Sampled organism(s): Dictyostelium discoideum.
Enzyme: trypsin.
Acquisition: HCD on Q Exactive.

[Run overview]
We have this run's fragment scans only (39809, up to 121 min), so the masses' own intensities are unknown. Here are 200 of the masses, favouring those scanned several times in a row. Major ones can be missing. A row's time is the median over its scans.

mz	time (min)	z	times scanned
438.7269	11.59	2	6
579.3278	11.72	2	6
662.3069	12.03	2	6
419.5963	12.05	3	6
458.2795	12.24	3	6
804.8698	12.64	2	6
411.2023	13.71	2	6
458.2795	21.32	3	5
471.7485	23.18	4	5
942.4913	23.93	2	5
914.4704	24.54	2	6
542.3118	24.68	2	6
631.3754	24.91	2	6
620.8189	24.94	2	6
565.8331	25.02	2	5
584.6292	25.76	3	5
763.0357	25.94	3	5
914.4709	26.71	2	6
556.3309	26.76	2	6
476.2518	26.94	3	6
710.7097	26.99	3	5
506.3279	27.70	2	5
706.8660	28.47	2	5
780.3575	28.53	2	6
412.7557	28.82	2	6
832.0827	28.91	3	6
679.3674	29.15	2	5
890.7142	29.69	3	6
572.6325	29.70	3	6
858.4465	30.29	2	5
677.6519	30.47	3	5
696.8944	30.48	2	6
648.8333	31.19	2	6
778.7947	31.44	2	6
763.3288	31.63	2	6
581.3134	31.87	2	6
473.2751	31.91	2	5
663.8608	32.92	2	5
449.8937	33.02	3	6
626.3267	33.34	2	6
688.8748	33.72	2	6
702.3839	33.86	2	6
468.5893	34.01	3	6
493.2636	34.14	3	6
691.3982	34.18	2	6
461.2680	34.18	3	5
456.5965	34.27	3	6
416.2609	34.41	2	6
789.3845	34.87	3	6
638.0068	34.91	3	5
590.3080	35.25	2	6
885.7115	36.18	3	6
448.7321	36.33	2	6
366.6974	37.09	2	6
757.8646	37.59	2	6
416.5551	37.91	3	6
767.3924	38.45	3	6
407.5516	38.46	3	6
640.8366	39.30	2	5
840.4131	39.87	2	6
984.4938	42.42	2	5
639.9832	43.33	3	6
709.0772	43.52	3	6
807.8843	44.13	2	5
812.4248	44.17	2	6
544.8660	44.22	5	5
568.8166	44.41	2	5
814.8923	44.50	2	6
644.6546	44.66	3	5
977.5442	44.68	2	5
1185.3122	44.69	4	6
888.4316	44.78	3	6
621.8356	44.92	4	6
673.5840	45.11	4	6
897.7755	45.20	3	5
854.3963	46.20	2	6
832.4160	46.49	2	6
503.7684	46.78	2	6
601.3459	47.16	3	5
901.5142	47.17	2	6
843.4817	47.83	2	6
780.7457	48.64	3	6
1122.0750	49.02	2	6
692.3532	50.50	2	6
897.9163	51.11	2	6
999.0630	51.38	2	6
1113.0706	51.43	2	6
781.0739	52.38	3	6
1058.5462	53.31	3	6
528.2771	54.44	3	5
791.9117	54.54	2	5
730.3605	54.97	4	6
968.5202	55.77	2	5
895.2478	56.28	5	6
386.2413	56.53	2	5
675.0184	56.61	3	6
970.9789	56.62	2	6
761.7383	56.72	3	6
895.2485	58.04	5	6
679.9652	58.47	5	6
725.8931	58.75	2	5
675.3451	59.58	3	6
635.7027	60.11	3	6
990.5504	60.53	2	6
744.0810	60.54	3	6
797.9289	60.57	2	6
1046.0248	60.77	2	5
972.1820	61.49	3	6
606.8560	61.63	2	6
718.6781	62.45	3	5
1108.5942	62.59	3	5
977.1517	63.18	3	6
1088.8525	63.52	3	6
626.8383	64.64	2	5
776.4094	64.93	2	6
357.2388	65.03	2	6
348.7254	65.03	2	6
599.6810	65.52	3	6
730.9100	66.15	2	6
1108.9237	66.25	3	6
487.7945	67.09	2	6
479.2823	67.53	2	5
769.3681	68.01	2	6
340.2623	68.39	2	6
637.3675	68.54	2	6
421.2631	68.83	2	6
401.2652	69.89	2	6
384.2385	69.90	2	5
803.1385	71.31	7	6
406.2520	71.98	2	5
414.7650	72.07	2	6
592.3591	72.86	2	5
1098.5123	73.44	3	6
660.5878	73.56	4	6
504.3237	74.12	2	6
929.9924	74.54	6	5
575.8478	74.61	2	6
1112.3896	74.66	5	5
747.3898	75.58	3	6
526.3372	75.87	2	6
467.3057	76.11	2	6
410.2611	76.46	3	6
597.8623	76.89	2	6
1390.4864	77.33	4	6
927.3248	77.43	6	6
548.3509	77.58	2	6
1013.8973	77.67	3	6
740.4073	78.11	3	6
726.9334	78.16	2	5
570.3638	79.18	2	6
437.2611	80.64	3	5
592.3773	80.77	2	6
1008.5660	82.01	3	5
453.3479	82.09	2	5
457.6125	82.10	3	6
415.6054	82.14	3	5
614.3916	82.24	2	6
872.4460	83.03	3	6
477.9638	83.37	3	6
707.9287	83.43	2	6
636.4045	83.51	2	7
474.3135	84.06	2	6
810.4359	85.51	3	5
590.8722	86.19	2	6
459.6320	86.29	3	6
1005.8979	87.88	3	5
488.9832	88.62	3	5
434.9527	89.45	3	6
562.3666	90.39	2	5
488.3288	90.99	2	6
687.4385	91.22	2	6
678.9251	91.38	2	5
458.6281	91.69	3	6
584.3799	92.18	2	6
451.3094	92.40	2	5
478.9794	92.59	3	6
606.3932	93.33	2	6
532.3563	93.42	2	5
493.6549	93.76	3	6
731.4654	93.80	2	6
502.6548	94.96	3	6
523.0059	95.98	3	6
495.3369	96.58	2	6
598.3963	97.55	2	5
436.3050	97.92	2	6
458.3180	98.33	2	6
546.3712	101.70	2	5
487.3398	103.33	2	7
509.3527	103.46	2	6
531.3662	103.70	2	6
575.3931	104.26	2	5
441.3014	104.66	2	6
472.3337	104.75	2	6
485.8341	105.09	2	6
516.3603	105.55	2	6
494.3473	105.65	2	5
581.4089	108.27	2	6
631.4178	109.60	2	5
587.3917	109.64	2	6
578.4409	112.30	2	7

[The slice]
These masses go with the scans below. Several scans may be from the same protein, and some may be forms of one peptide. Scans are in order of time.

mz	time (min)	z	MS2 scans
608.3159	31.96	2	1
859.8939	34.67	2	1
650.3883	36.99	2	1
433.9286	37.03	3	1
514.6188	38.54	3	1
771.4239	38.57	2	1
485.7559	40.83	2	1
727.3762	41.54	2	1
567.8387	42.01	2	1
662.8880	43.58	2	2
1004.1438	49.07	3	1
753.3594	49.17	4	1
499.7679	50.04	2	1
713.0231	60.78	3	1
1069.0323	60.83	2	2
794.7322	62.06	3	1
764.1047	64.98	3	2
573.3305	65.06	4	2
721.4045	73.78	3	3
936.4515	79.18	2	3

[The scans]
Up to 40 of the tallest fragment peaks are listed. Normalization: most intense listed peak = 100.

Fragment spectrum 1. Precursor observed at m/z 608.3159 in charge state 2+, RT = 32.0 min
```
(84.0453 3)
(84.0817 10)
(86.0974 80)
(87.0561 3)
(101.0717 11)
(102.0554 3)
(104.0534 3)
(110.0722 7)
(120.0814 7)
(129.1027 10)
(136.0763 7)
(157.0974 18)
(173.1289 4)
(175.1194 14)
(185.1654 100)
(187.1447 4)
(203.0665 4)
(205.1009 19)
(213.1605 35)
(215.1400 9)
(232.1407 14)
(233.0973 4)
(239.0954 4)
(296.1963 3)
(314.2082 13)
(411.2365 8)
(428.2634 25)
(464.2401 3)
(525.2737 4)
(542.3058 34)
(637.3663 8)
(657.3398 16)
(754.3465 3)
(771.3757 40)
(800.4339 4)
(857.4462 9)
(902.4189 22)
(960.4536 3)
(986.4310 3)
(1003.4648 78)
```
Ranked matches:
1. VITMNDNPVGR (confidence 99%)
Fragment matches: 185.1654 a2 | 86.0974 Imm-L/I | 1003.4648 y9 | 771.3757 y7 | 213.1605 b2 | 542.3058 y5 | 428.2634 y4 | 902.4189 y8 | 205.1009 int TM-CO | 157.0974 int VG | 657.3398 y6 | 232.1407 y2 | 175.1194 y1 | 314.2082 b3 | 129.1027 int VG-CO | 215.1400 int IT | 411.2365 y4-NH3 | 187.1447 int IT-CO | 233.0973 int TM | 525.2737 y5-NH3 | 104.0534 Imm-M | 87.0561 Imm-N | 754.3465 y7-NH3 | 986.4310 y9-NH3 | 296.1963 b3-H2O

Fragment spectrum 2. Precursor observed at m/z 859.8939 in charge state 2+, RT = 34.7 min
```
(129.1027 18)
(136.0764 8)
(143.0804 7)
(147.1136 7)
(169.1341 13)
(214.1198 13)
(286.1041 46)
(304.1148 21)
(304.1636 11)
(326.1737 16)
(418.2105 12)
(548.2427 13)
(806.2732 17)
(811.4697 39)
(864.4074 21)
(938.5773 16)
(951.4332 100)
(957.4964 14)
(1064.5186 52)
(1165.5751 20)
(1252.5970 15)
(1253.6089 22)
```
Ranked matches:
1. SSEYSTLSSSVASEER (confidence 90%)
Fragment matches: 951.4332 y9 | 1064.5186 y10 | 286.1041 b3-H2O | 1253.6089 y12 isotope | 304.1148 b3 | 864.4074 y8 | 1165.5751 y11 | 1252.5970 y12 | 304.1636 y2 | 136.0764 Imm-Y

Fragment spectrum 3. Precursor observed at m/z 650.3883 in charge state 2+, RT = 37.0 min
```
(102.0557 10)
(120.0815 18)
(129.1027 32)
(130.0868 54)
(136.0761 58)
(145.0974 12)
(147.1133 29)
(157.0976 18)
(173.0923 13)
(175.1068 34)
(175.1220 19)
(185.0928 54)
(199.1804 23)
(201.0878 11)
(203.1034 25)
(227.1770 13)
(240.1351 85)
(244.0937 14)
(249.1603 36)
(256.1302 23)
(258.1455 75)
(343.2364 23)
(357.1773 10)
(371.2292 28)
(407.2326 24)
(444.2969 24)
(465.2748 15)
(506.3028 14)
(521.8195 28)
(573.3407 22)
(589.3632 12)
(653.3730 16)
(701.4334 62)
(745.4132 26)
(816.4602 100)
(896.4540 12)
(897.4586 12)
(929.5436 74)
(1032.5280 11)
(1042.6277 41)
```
Ranked matches:
1. GSILIDKEGLVR (confidence 99%)
Fragment matches: 816.4602 y7 | 240.1351 b3-H2O | 258.1455 b3 | 929.5436 y8 | 701.4334 y6 | 1042.6277 y9 | 371.2292 b4 | 521.8195 y9^2+ | 444.2969 y4 | 199.1804 int IL-CO | 343.2364 a4 | 573.3407 y5 | 175.1220 y1 | 465.2748 y8^2+ | 227.1770 int IL | 102.0557 Imm-E
Another precursor seems to contribute: TTAENEFVM[Oxidation]LK (2+), giving 147.1133 y1 | 203.1034 b2 | 407.2326 y3 | 506.3028 y4 | 653.3730 y5 | 896.4540 y7

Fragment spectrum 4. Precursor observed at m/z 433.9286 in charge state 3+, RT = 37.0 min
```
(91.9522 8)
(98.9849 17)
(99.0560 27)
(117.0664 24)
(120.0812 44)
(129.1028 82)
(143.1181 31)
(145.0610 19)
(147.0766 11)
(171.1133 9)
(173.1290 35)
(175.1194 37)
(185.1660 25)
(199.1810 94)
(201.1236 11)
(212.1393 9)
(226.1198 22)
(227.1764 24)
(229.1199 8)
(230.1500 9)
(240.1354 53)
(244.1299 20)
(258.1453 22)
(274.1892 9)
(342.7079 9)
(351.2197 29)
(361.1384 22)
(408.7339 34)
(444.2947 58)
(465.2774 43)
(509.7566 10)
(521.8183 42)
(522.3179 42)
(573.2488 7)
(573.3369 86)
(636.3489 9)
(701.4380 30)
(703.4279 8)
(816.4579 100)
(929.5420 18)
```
Same neutral mass as scan 3, in a different charge state and at about the same time. Recurring here: scan 3's y1, y4, y5, y6, y7, y8, y8^2+ and y9^2+.
Ranked matches:
1. GSILIDKEGLVR (confidence 99%)
Fragment matches: 816.4579 y7 | 199.1810 int IL-CO | 573.3369 y5 | 444.2947 y4 | 240.1354 b3-H2O | 465.2774 y8^2+ | 522.3179 y9^2+ isotope | 521.8183 y9^2+ | 175.1194 y1 | 173.1290 int SI-CO | 408.7339 y7^2+ | 143.1181 int GL-CO | 701.4380 y6 | 351.2197 y6^2+ | 227.1764 int IL | 117.0664 a2 | 258.1453 b3 | 244.1299 int DK | 145.0610 b2 | 929.5420 y8 | 201.1236 int SI | 342.7079 y6-NH3^2+ | 274.1892 y2 | 230.1500 a3 | 171.1133 int GL | 229.1199 int ID

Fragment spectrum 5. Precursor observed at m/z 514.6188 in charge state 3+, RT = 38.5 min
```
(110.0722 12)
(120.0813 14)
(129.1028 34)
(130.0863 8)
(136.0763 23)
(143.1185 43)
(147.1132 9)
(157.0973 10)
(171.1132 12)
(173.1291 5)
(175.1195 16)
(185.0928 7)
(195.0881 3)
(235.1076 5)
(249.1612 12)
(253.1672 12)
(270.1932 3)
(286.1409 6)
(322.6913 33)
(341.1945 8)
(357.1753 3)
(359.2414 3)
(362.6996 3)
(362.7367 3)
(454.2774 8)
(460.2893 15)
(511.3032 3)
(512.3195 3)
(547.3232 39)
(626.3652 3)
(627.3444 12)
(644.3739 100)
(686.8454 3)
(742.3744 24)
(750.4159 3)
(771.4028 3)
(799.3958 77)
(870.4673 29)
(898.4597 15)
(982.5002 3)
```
Ranked matches:
1. IRLEDDGVPSTALR (confidence 99%)
Fragment matches: 644.3739 y6 | 799.3958 b7 | 547.3232 y5 | 129.1028 int GV-CO | 322.6913 y6^2+ | 870.4673 a8 | 742.3744 b6 | 175.1195 y1 | 460.2893 y4 | 898.4597 b8 | 627.3444 b5 | 253.1672 b2-NH3 | 157.0973 int GV | 185.0928 int PS | 286.1409 int PST | 357.1753 int PSTA | 626.3652 y6-H2O | 771.4028 a7 | 359.2414 y3 | 270.1932 b2 | 512.3195 b4

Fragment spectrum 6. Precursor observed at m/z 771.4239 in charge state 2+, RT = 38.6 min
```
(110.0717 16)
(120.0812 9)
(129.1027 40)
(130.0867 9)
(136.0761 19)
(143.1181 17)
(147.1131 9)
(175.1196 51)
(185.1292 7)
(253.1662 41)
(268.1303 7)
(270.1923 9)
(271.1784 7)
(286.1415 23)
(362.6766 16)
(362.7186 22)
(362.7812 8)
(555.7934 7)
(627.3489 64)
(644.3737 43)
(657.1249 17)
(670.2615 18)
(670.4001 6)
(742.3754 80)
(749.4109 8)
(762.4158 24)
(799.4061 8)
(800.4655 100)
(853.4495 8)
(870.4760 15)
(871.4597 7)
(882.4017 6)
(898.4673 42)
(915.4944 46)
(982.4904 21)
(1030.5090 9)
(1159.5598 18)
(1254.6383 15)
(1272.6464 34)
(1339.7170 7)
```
Same neutral mass as scan 5, in a different charge state and at about the same time. Recurring here: scan 5's b2, b5, b6, b8, y1 and y6.
Ranked matches:
1. IRLEDDGVPSTALR (confidence 99%)
Fragment matches: 800.4655 y8 | 742.3754 b6 | 627.3489 b5 | 175.1196 y1 | 915.4944 y9 | 644.3737 y6 | 898.4673 b8 | 253.1662 b2-NH3 | 1272.6464 y12 | 762.4158 p-H2O^2+ | 286.1415 int PST | 1159.5598 y11 | 870.4760 a8 | 1254.6383 b12 | 270.1923 b2 | 268.1303 int PST-H2O | 271.1784 y2-NH3 | 185.1292 int AL

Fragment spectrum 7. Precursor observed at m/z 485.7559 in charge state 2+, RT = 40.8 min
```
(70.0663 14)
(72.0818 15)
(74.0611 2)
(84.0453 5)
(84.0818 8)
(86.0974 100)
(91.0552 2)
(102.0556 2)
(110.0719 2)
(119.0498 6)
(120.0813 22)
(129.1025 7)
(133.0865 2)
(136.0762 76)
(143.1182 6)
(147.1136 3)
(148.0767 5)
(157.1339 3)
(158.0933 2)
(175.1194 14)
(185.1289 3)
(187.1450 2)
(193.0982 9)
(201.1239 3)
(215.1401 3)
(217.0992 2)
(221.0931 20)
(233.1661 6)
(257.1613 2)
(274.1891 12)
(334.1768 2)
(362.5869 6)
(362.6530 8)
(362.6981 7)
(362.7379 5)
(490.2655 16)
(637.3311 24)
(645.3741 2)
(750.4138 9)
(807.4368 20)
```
Ranked matches:
1. YGLGELYR (confidence 70%)
2. other (confidence 30%)
Fragment matches: 86.0974 Imm-L/I | 136.0762 Imm-Y | 637.3311 y5 | 221.0931 b2 | 807.4368 y7 | 175.1194 y1 | 193.0982 a2 | 750.4138 y6 | 84.0453 Imm-E-H2O | 334.1768 b3 | 158.0933 y1-NH3 | 102.0556 Imm-E

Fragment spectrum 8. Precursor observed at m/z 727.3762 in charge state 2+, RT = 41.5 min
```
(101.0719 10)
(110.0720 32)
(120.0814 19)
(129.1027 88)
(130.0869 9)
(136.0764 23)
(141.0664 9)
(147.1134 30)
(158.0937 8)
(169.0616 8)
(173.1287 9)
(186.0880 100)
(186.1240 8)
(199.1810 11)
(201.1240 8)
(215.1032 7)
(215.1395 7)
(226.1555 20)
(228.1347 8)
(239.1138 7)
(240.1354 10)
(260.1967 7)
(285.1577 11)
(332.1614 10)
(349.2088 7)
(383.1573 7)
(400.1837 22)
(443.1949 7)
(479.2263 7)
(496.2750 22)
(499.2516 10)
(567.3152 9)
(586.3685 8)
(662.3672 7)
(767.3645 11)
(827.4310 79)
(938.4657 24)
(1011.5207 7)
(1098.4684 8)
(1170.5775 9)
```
Ranked matches:
1. ANVDVQPYAFTTK (confidence 99%)
Fragment matches: 186.0880 b2 | 129.1027 y1-H2O | 827.4310 y7 | 147.1134 y1 | 938.4657 y8-NH3 | 136.0764 Imm-Y | 400.1837 b4 | 496.2750 y4 | 120.0814 Imm-F | 285.1577 b3 | 101.0719 Imm-Q | 332.1614 int PYA | 499.2516 b5 | 130.0869 y1-NH3 | 567.3152 y5 | 169.0616 b2-NH3 | 158.0937 a2 | 228.1347 int VQ | 215.1032 int VD | 349.2088 y3 | 383.1573 b4-NH3 | 479.2263 int PYAF

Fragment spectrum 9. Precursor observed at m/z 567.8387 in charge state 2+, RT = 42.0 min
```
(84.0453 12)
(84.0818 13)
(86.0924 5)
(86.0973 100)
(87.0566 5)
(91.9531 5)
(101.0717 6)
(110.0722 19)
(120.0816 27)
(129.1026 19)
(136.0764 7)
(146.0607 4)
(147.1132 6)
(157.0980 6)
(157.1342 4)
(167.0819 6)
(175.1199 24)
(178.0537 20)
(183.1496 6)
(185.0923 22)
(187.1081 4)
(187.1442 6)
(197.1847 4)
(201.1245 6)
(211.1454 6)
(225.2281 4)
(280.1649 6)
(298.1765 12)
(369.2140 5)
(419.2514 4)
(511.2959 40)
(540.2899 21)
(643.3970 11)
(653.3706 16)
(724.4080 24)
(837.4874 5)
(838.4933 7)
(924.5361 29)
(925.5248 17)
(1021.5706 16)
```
Ranked matches:
1. IPSLAIHLDR (confidence 99%)
Fragment matches: 86.0973 Imm-L/I | 511.2959 y9^2+ | 924.5361 y8 | 175.1199 y1 | 724.4080 y6 | 185.0923 int PS | 540.2899 y4 | 110.0722 Imm-H | 1021.5706 y9 | 653.3706 y5 | 298.1765 b3 | 201.1245 int SL | 211.1454 b2 | 183.1496 a2 | 157.0980 int PS-CO | 167.0819 int PS-H2O | 280.1649 b3-H2O | 837.4874 y7 | 369.2140 int PSLA | 419.2514 y7^2+

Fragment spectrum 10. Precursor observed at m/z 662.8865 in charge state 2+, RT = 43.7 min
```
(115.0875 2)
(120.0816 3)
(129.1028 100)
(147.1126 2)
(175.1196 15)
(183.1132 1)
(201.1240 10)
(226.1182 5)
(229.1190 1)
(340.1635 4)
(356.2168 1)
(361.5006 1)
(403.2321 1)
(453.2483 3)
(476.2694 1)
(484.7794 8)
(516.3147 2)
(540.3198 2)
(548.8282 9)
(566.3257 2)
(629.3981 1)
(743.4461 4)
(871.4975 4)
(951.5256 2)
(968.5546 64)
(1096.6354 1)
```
Ranked matches:
1. DLKPQNLLIDR (confidence 99%)
Fragment matches: 968.5546 y8 | 175.1196 y1 | 201.1240 a2 | 548.8282 y9^2+ | 484.7794 y8^2+ | 226.1182 int PQ | 743.4461 y6 | 871.4975 y7 | 340.1635 int PQN | 453.2483 int PQNL | 540.3198 y9-NH3^2+ | 951.5256 y8-NH3 | 516.3147 y4 | 403.2321 y3 | 229.1190 b2 | 476.2694 y8-NH3^2+ | 629.3981 y5 | 1096.6354 y9

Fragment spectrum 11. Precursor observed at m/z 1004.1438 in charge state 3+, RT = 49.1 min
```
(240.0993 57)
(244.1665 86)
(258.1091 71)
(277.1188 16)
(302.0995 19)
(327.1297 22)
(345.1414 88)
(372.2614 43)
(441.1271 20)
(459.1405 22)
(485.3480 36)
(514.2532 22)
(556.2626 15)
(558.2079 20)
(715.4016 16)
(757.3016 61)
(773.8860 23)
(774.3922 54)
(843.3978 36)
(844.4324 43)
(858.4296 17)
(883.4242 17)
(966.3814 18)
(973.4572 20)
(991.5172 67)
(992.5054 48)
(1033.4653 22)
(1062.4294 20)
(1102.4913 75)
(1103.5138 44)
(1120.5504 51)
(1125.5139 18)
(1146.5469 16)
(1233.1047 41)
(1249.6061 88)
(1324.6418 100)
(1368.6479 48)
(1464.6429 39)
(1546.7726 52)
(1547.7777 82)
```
Ranked matches:
1. SSTSPSTLDSKEDEPSIEEFEDDIKPK (confidence 90%)
Fragment matches: 1324.6418 y23^2+ | 1249.6061 y10 | 345.1414 b4-H2O | 244.1665 y2 | 1547.7777 y13 isotope | 258.1091 b3-H2O | 991.5172 y8 | 1546.7726 y13 | 1120.5504 y9 | 1103.5138 y9-NH3 | 372.2614 y3 | 844.4324 y7 | 1464.6429 b14 | 485.3480 y4 | 773.8860 y13^2+ | 514.2532 int PSTLD | 1125.5139 y19^2+ | 277.1188 int EF | 715.4016 y6 | 556.2626 int PSIEE

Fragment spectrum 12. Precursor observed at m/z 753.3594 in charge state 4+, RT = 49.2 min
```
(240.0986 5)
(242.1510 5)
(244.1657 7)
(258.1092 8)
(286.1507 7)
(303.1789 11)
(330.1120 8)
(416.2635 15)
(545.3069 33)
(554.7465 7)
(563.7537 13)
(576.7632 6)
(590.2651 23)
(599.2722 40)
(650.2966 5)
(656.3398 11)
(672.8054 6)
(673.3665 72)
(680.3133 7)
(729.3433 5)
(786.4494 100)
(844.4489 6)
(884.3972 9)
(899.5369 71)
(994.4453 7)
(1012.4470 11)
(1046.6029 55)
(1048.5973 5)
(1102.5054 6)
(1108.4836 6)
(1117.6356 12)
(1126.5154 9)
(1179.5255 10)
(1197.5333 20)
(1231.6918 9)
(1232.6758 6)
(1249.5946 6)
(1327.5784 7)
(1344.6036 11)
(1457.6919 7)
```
Same neutral mass as scan 11, at another charge and at about the same time. The peaks in common include that scan's y2, y7 and y10.
Ranked matches:
1. SSTSPSTLDSKEDEPSIEEFEDDIKPK (confidence 60%)
2. other (confidence 40%)
Fragment matches: 258.1092 b3-H2O | 244.1657 y2 | 844.4489 y7 | 1249.5946 y10
Another precursor seems to contribute: ESM[Oxidation]VAHQTQNAFLLQEIQR (3+), giving 303.1789 y2 | 416.2635 y3 | 545.3069 y4 | 673.3665 y5 | 786.4494 y6 | 899.5369 y7 | 1046.6029 y8 | 1117.6356 y9

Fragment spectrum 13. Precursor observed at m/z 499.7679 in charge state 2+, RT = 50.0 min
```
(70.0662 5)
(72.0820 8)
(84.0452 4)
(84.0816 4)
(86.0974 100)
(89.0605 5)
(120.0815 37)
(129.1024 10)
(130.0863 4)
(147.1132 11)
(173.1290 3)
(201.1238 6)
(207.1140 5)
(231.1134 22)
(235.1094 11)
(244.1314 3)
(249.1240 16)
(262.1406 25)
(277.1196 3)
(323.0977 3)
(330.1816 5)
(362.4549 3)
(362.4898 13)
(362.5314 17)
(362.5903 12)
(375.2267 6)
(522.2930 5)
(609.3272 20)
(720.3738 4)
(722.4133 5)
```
Ranked matches:
1. EFISFIDK (confidence 99%)
Fragment matches: 86.0974 Imm-L/I | 120.0815 Imm-F | 262.1406 y2 | 609.3272 y5 | 249.1240 a2 | 235.1094 int SF | 147.1132 y1 | 129.1024 y1-H2O | 375.2267 y3 | 201.1238 int IS | 522.2930 y4 | 207.1140 int SF-CO | 722.4133 y6 | 84.0452 Imm-E-H2O | 84.0816 Imm-K-NH3 | 130.0863 y1-NH3 | 244.1314 y2-H2O | 277.1196 b2 | 173.1290 int IS-CO

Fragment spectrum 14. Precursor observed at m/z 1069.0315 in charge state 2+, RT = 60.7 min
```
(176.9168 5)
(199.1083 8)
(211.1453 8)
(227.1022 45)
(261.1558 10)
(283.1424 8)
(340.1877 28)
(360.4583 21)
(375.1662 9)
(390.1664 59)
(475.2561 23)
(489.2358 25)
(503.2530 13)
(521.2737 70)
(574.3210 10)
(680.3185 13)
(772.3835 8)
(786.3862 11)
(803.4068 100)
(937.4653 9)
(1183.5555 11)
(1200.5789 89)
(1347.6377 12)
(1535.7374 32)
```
Ranked matches:
1. LPEYVSTFPNWPGQPYNK (confidence 99%)
Fragment matches: 803.4068 y7 | 1200.5789 y10 | 521.2737 y4 | 390.1664 int PEY | 227.1022 int PE | 1535.7374 y13 | 340.1877 b3 | 489.2358 int PEYV | 475.2561 a4 | 503.2530 b4 | 680.3185 int PNWPGQ | 1347.6377 y11 | 786.3862 y7-NH3 | 1183.5555 y10-NH3 | 261.1558 y2 | 937.4653 b8 | 375.1662 int PYN | 772.3835 b7-H2O | 199.1083 int PE-CO | 283.1424 int PGQ | 211.1453 b2

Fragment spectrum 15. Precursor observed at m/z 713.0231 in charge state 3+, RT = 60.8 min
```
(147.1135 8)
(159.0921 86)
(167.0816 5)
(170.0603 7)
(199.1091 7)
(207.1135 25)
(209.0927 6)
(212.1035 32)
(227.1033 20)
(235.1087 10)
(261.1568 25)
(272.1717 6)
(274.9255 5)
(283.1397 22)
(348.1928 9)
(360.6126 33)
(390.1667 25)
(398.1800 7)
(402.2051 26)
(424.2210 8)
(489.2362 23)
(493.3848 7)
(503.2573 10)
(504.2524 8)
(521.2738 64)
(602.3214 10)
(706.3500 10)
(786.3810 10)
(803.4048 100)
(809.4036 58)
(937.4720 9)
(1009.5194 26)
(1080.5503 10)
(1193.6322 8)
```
Same neutral mass as scan 14, in a different charge state and at about the same time. The peaks in common include that scan's b4, b8, y2, y4 and y7.
Ranked matches:
1. LPEYVSTFPNWPGQPYNK (confidence 99%)
Fragment matches: 803.4048 y7 | 159.0921 Imm-W | 521.2738 y4 | 212.1035 int PN | 402.2051 y7^2+ | 261.1568 y2 | 390.1667 int PEY | 489.2362 int PEYV | 283.1397 int PGQ | 227.1033 int PE | 706.3500 y6 | 786.3810 y7-NH3 | 602.3214 b5 | 503.2573 b4 | 937.4720 b8 | 424.2210 y3 | 147.1135 y1 | 504.2524 y4-NH3 | 199.1091 int PE-CO | 209.0927 int PE-H2O

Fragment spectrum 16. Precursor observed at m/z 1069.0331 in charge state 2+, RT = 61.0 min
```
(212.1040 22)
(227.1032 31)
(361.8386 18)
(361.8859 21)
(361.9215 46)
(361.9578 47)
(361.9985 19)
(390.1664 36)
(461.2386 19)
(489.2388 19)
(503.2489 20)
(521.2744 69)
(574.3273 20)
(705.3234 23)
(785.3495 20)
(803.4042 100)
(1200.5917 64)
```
The same precursor as scan 14 and at about the same time. Recurring here: scan 14's b4, y4, y7 and y10.
Ranked matches:
1. LPEYVSTFPNWPGQPYNK (confidence 60%)
2. other (confidence 40%)
Fragment matches: 803.4042 y7 | 521.2744 y4 | 1200.5917 y10 | 390.1664 int PEY | 227.1032 int PE | 212.1040 int PN | 503.2489 b4

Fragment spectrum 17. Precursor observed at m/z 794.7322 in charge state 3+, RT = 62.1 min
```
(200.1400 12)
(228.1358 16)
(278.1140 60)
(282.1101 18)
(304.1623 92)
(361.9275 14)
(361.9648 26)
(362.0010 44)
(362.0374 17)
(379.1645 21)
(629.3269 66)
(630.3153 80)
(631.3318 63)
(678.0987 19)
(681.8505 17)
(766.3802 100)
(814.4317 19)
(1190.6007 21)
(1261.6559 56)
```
Ranked matches:
1. YNTWQVIDTPGILDHPLDER (confidence 90%)
Fragment matches: 766.3802 y6 | 304.1623 y2 | 629.3269 y5 | 631.3318 y11^2+ | 278.1140 b2 | 1261.6559 y11 | 379.1645 b3 | 681.8505 y12^2+ | 228.1358 int QV | 200.1400 int QV-CO

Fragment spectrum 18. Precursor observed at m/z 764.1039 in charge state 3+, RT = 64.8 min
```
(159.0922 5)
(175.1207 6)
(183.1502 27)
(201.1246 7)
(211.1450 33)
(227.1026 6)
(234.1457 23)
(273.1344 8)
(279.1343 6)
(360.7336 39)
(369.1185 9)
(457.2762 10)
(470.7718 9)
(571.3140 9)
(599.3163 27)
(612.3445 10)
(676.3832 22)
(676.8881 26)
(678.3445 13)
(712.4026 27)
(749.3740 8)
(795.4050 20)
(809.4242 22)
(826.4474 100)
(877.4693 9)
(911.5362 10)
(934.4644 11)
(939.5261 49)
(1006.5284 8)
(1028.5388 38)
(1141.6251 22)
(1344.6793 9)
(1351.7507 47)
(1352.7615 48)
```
Ranked matches:
1. KEGGLGGINIPLLSDLTHQISK (confidence 90%)
Fragment matches: 826.4474 b9 | 939.5261 b10 | 1352.7615 y12 isotope | 1351.7507 y12 | 1028.5388 y9 | 211.1450 int IP | 183.1502 int IP-CO | 599.3163 b7 | 712.4026 b8 | 676.8881 y12^2+ isotope | 234.1457 y2 | 1141.6251 y10 | 676.3832 y12^2+ | 809.4242 b9-NH3 | 612.3445 y5 | 457.2762 y4-H2O | 911.5362 a10 | 571.3140 y10^2+ | 201.1246 int LS

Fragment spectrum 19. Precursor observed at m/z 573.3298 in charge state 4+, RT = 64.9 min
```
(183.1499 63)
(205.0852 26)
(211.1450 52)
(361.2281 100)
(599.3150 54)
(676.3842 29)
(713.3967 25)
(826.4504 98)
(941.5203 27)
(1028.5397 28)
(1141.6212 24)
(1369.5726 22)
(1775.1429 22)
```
Same neutral mass as scan 18, in a different charge state and at about the same time. Recurring here: scan 18's b7, b9, y9, y10 and y12^2+.
Ranked matches:
1. KEGGLGGINIPLLSDLTHQISK (confidence 90%)
Fragment matches: 826.4504 b9 | 183.1499 int IP-CO | 599.3150 b7 | 211.1450 int IP | 676.3842 y12^2+ | 1028.5397 y9 | 941.5203 y8 | 713.3967 y6 | 1141.6212 y10

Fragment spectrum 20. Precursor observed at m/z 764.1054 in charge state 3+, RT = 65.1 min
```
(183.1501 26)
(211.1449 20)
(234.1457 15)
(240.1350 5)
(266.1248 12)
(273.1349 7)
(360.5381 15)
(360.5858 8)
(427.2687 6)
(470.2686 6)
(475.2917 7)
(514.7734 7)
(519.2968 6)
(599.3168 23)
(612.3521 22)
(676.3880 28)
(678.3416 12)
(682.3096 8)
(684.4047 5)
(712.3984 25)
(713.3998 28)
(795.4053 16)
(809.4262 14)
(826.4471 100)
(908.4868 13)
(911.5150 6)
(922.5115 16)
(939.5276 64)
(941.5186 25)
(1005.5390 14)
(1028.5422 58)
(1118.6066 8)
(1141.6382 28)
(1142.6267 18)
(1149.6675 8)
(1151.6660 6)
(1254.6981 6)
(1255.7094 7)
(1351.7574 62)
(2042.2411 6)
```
Same neutral mass as scan 19, at another charge and at about the same time. Recurring here: scan 19's b7, b9, y6, y8, y9, y10 and y12^2+.
Ranked matches:
1. KEGGLGGINIPLLSDLTHQISK (confidence 99%)
Fragment matches: 826.4471 b9 | 939.5276 b10 | 1351.7574 y12 | 1028.5422 y9 | 1141.6382 y10 | 676.3880 y12^2+ | 713.3998 y6 | 183.1501 int IP-CO | 712.3984 b8 | 941.5186 y8 | 599.3168 b7 | 612.3521 y5 | 211.1449 int IP | 922.5115 b10-NH3 | 234.1457 y2 | 809.4262 b9-NH3 | 908.4868 b18^2+ | 266.1248 int HQ | 1149.6675 b12 | 514.7734 y9^2+ | 1255.7094 y11 isotope | 475.2917 y4 | 1254.6981 y11 | 470.2686 b10^2+ | 684.4047 a8 | 240.1350 b2-H2O

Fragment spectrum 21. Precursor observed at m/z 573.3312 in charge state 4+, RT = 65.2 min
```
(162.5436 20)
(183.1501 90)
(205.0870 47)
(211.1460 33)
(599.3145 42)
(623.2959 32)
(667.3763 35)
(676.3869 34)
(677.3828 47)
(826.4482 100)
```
Same neutral mass as scan 20, at another charge and at about the same time. Shared peaks include that scan's b7, b9 and y12^2+.
Ranked matches:
1. KEGGLGGINIPLLSDLTHQISK (confidence 60%)
2. other (confidence 40%)
Fragment matches: 826.4482 b9 | 183.1501 int IP-CO | 599.3145 b7 | 667.3763 y12-H2O^2+ | 676.3869 y12^2+ | 211.1460 int IP

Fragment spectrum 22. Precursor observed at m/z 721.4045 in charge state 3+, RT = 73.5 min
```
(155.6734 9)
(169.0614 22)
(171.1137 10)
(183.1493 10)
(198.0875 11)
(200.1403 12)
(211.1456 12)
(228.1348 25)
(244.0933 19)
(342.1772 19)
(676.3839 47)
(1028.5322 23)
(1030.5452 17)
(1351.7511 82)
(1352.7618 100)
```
Relative to scan 18, this peptide measures about 128.10 Da lighter. The peaks in common include that scan's y9, y12 and y12^2+.
Ranked matches:
1. EGGLGGINIPLLSDLTHQISK (confidence 60%)
2. other (confidence 40%)
Fragment matches: 1352.7618 y12 isotope | 1351.7511 y12 | 676.3839 y12^2+ | 228.1348 int IN | 1028.5322 y9 | 169.0614 b2-H2O | 342.1772 int GGIN | 244.0933 b3 | 200.1403 int IN-CO | 211.1456 int IP | 183.1493 int IP-CO | 171.1137 int GL

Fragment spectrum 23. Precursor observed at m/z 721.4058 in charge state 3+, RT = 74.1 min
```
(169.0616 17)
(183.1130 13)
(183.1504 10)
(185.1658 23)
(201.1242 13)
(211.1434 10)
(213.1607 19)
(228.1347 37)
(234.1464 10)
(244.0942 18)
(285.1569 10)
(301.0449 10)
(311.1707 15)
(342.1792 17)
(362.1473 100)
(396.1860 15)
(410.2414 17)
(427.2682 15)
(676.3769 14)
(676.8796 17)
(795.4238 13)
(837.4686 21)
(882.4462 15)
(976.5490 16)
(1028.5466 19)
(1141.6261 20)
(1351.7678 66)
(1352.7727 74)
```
Relative to scan 18, the neutral mass is about 128.09 Da lighter. The peaks in common include that scan's y2, y9, y10 and y12.
Ranked matches:
1. EGGLGGINIPLLSDLTHQISK (confidence 90%)
Fragment matches: 1352.7727 y12 isotope | 1351.7678 y12 | 228.1347 int GGL | 1141.6261 y10 | 1028.5466 y9 | 244.0942 b3 | 169.0616 b2-H2O | 342.1792 int GGIN | 396.1860 b5-H2O | 234.1464 y2 | 285.1569 int GIN

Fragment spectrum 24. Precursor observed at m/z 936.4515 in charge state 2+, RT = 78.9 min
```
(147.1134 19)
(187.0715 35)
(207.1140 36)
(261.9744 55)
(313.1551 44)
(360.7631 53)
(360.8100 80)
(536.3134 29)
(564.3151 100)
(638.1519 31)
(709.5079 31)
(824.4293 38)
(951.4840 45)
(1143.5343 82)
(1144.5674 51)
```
Ranked matches:
1. EALLHPYFGDLDTSFF (confidence 90%)
Fragment matches: 564.3151 b5 | 1143.5343 b10 | 313.1551 y2 | 824.4293 b7

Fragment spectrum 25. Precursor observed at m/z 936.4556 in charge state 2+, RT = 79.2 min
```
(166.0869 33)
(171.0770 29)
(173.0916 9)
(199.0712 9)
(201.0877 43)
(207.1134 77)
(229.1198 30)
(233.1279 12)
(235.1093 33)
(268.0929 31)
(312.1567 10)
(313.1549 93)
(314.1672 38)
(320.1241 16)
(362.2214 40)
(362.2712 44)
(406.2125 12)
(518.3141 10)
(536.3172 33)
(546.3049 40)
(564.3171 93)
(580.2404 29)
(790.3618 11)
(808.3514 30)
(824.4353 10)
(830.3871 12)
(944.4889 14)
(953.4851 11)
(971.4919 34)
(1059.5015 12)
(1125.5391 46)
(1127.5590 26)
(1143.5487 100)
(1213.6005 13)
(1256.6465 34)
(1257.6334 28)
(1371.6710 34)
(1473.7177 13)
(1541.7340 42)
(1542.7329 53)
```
The same precursor as scan 24 and at about the same time. The peaks in common include that scan's b5, b7, b10 and y2.
Ranked matches:
1. EALLHPYFGDLDTSFF (confidence 99%)
Fragment matches: 1143.5487 b10 | 313.1549 y2 | 564.3171 b5 | 207.1134 int SF-CO | 1542.7329 b14-H2O isotope | 1125.5391 b10-H2O | 201.0877 b2 | 1541.7340 b14-H2O | 546.3049 b5-H2O | 314.1672 b3 | 1371.6710 b12 | 971.4919 b8 | 1256.6465 b11 | 166.0869 y1 | 536.3172 a5 | 235.1093 int SF | 229.1198 int DL | 580.2404 int PYFGD | 320.1241 int FGD | 953.4851 b8-H2O | 824.4353 b7 | 173.0916 a2

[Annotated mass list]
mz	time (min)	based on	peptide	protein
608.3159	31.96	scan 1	VITMNDNPVGR	prdx4
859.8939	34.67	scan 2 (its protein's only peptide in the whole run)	SSEYSTLSSSVASEER	vatC (rests on one peptide)
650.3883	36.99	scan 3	GSILIDKEGLVR	prdx4
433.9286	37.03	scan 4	GSILIDKEGLVR	prdx4
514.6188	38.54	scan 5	IRLEDDGVPSTALR	cdk1
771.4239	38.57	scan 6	IRLEDDGVPSTALR	cdk1
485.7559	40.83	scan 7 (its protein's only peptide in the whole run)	YGLGELYR (uncertain)	l2hgdh, if the peptide is right (rests on one peptide)
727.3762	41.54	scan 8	ANVDVQPYAFTTK	nog1
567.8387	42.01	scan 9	IPSLAIHLDR	dnpep
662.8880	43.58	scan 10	DLKPQNLLIDR	cdk1
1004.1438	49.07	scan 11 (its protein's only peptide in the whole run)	SSTSPSTLDSKEDEPSIEEFEDDIKPK	hspG9 (rests on one peptide)
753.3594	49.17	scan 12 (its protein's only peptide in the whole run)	SSTSPSTLDSKEDEPSIEEFEDDIKPK (uncertain)	hspG9, if the peptide is right (rests on one peptide)
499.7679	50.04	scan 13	EFISFIDK	dnpep
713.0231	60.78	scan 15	LPEYVSTFPNWPGQPYNK	cdk1
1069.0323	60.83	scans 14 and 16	LPEYVSTFPNWPGQPYNK	cdk1
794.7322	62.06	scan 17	YNTWQVIDTPGILDHPLDER	nog1
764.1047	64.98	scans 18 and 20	KEGGLGGINIPLLSDLTHQISK	prdx4
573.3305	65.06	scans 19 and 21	KEGGLGGINIPLLSDLTHQISK	prdx4
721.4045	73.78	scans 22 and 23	EGGLGGINIPLLSDLTHQISK	prdx4
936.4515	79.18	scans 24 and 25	EALLHPYFGDLDTSFF	cdk1

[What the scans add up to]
- Scans 1, 3, 4, 18, 19, 20 and 23: 4 peptides of Peroxiredoxin-4 (prdx4, Q555L5). These scans cover residues 152-173 and 188-210 of its 259 residues. Scans 21 and 22 may belong here too.
- Scans 5, 6, 10, 14, 15, 24 and 25: 4 peptides of Cyclin-dependent kinase 1 (cdk1, P34112). These scans cover residues 41-54, 129-139, 235-252 and 281-296 of its 296 residues. Scan 16 may belong here too.
- Scans 8 and 17: 2 peptides of Probable nucleolar GTP-binding protein 1 (nog1, Q54N72). These scans cover residues 191-203 and 214-233 of its 674 residues.
- Scans 9 and 13: 2 peptides of Aspartyl aminopeptidase (dnpep, Q54M70). These scans cover residues 10-17 and 153-162 of its 484 residues.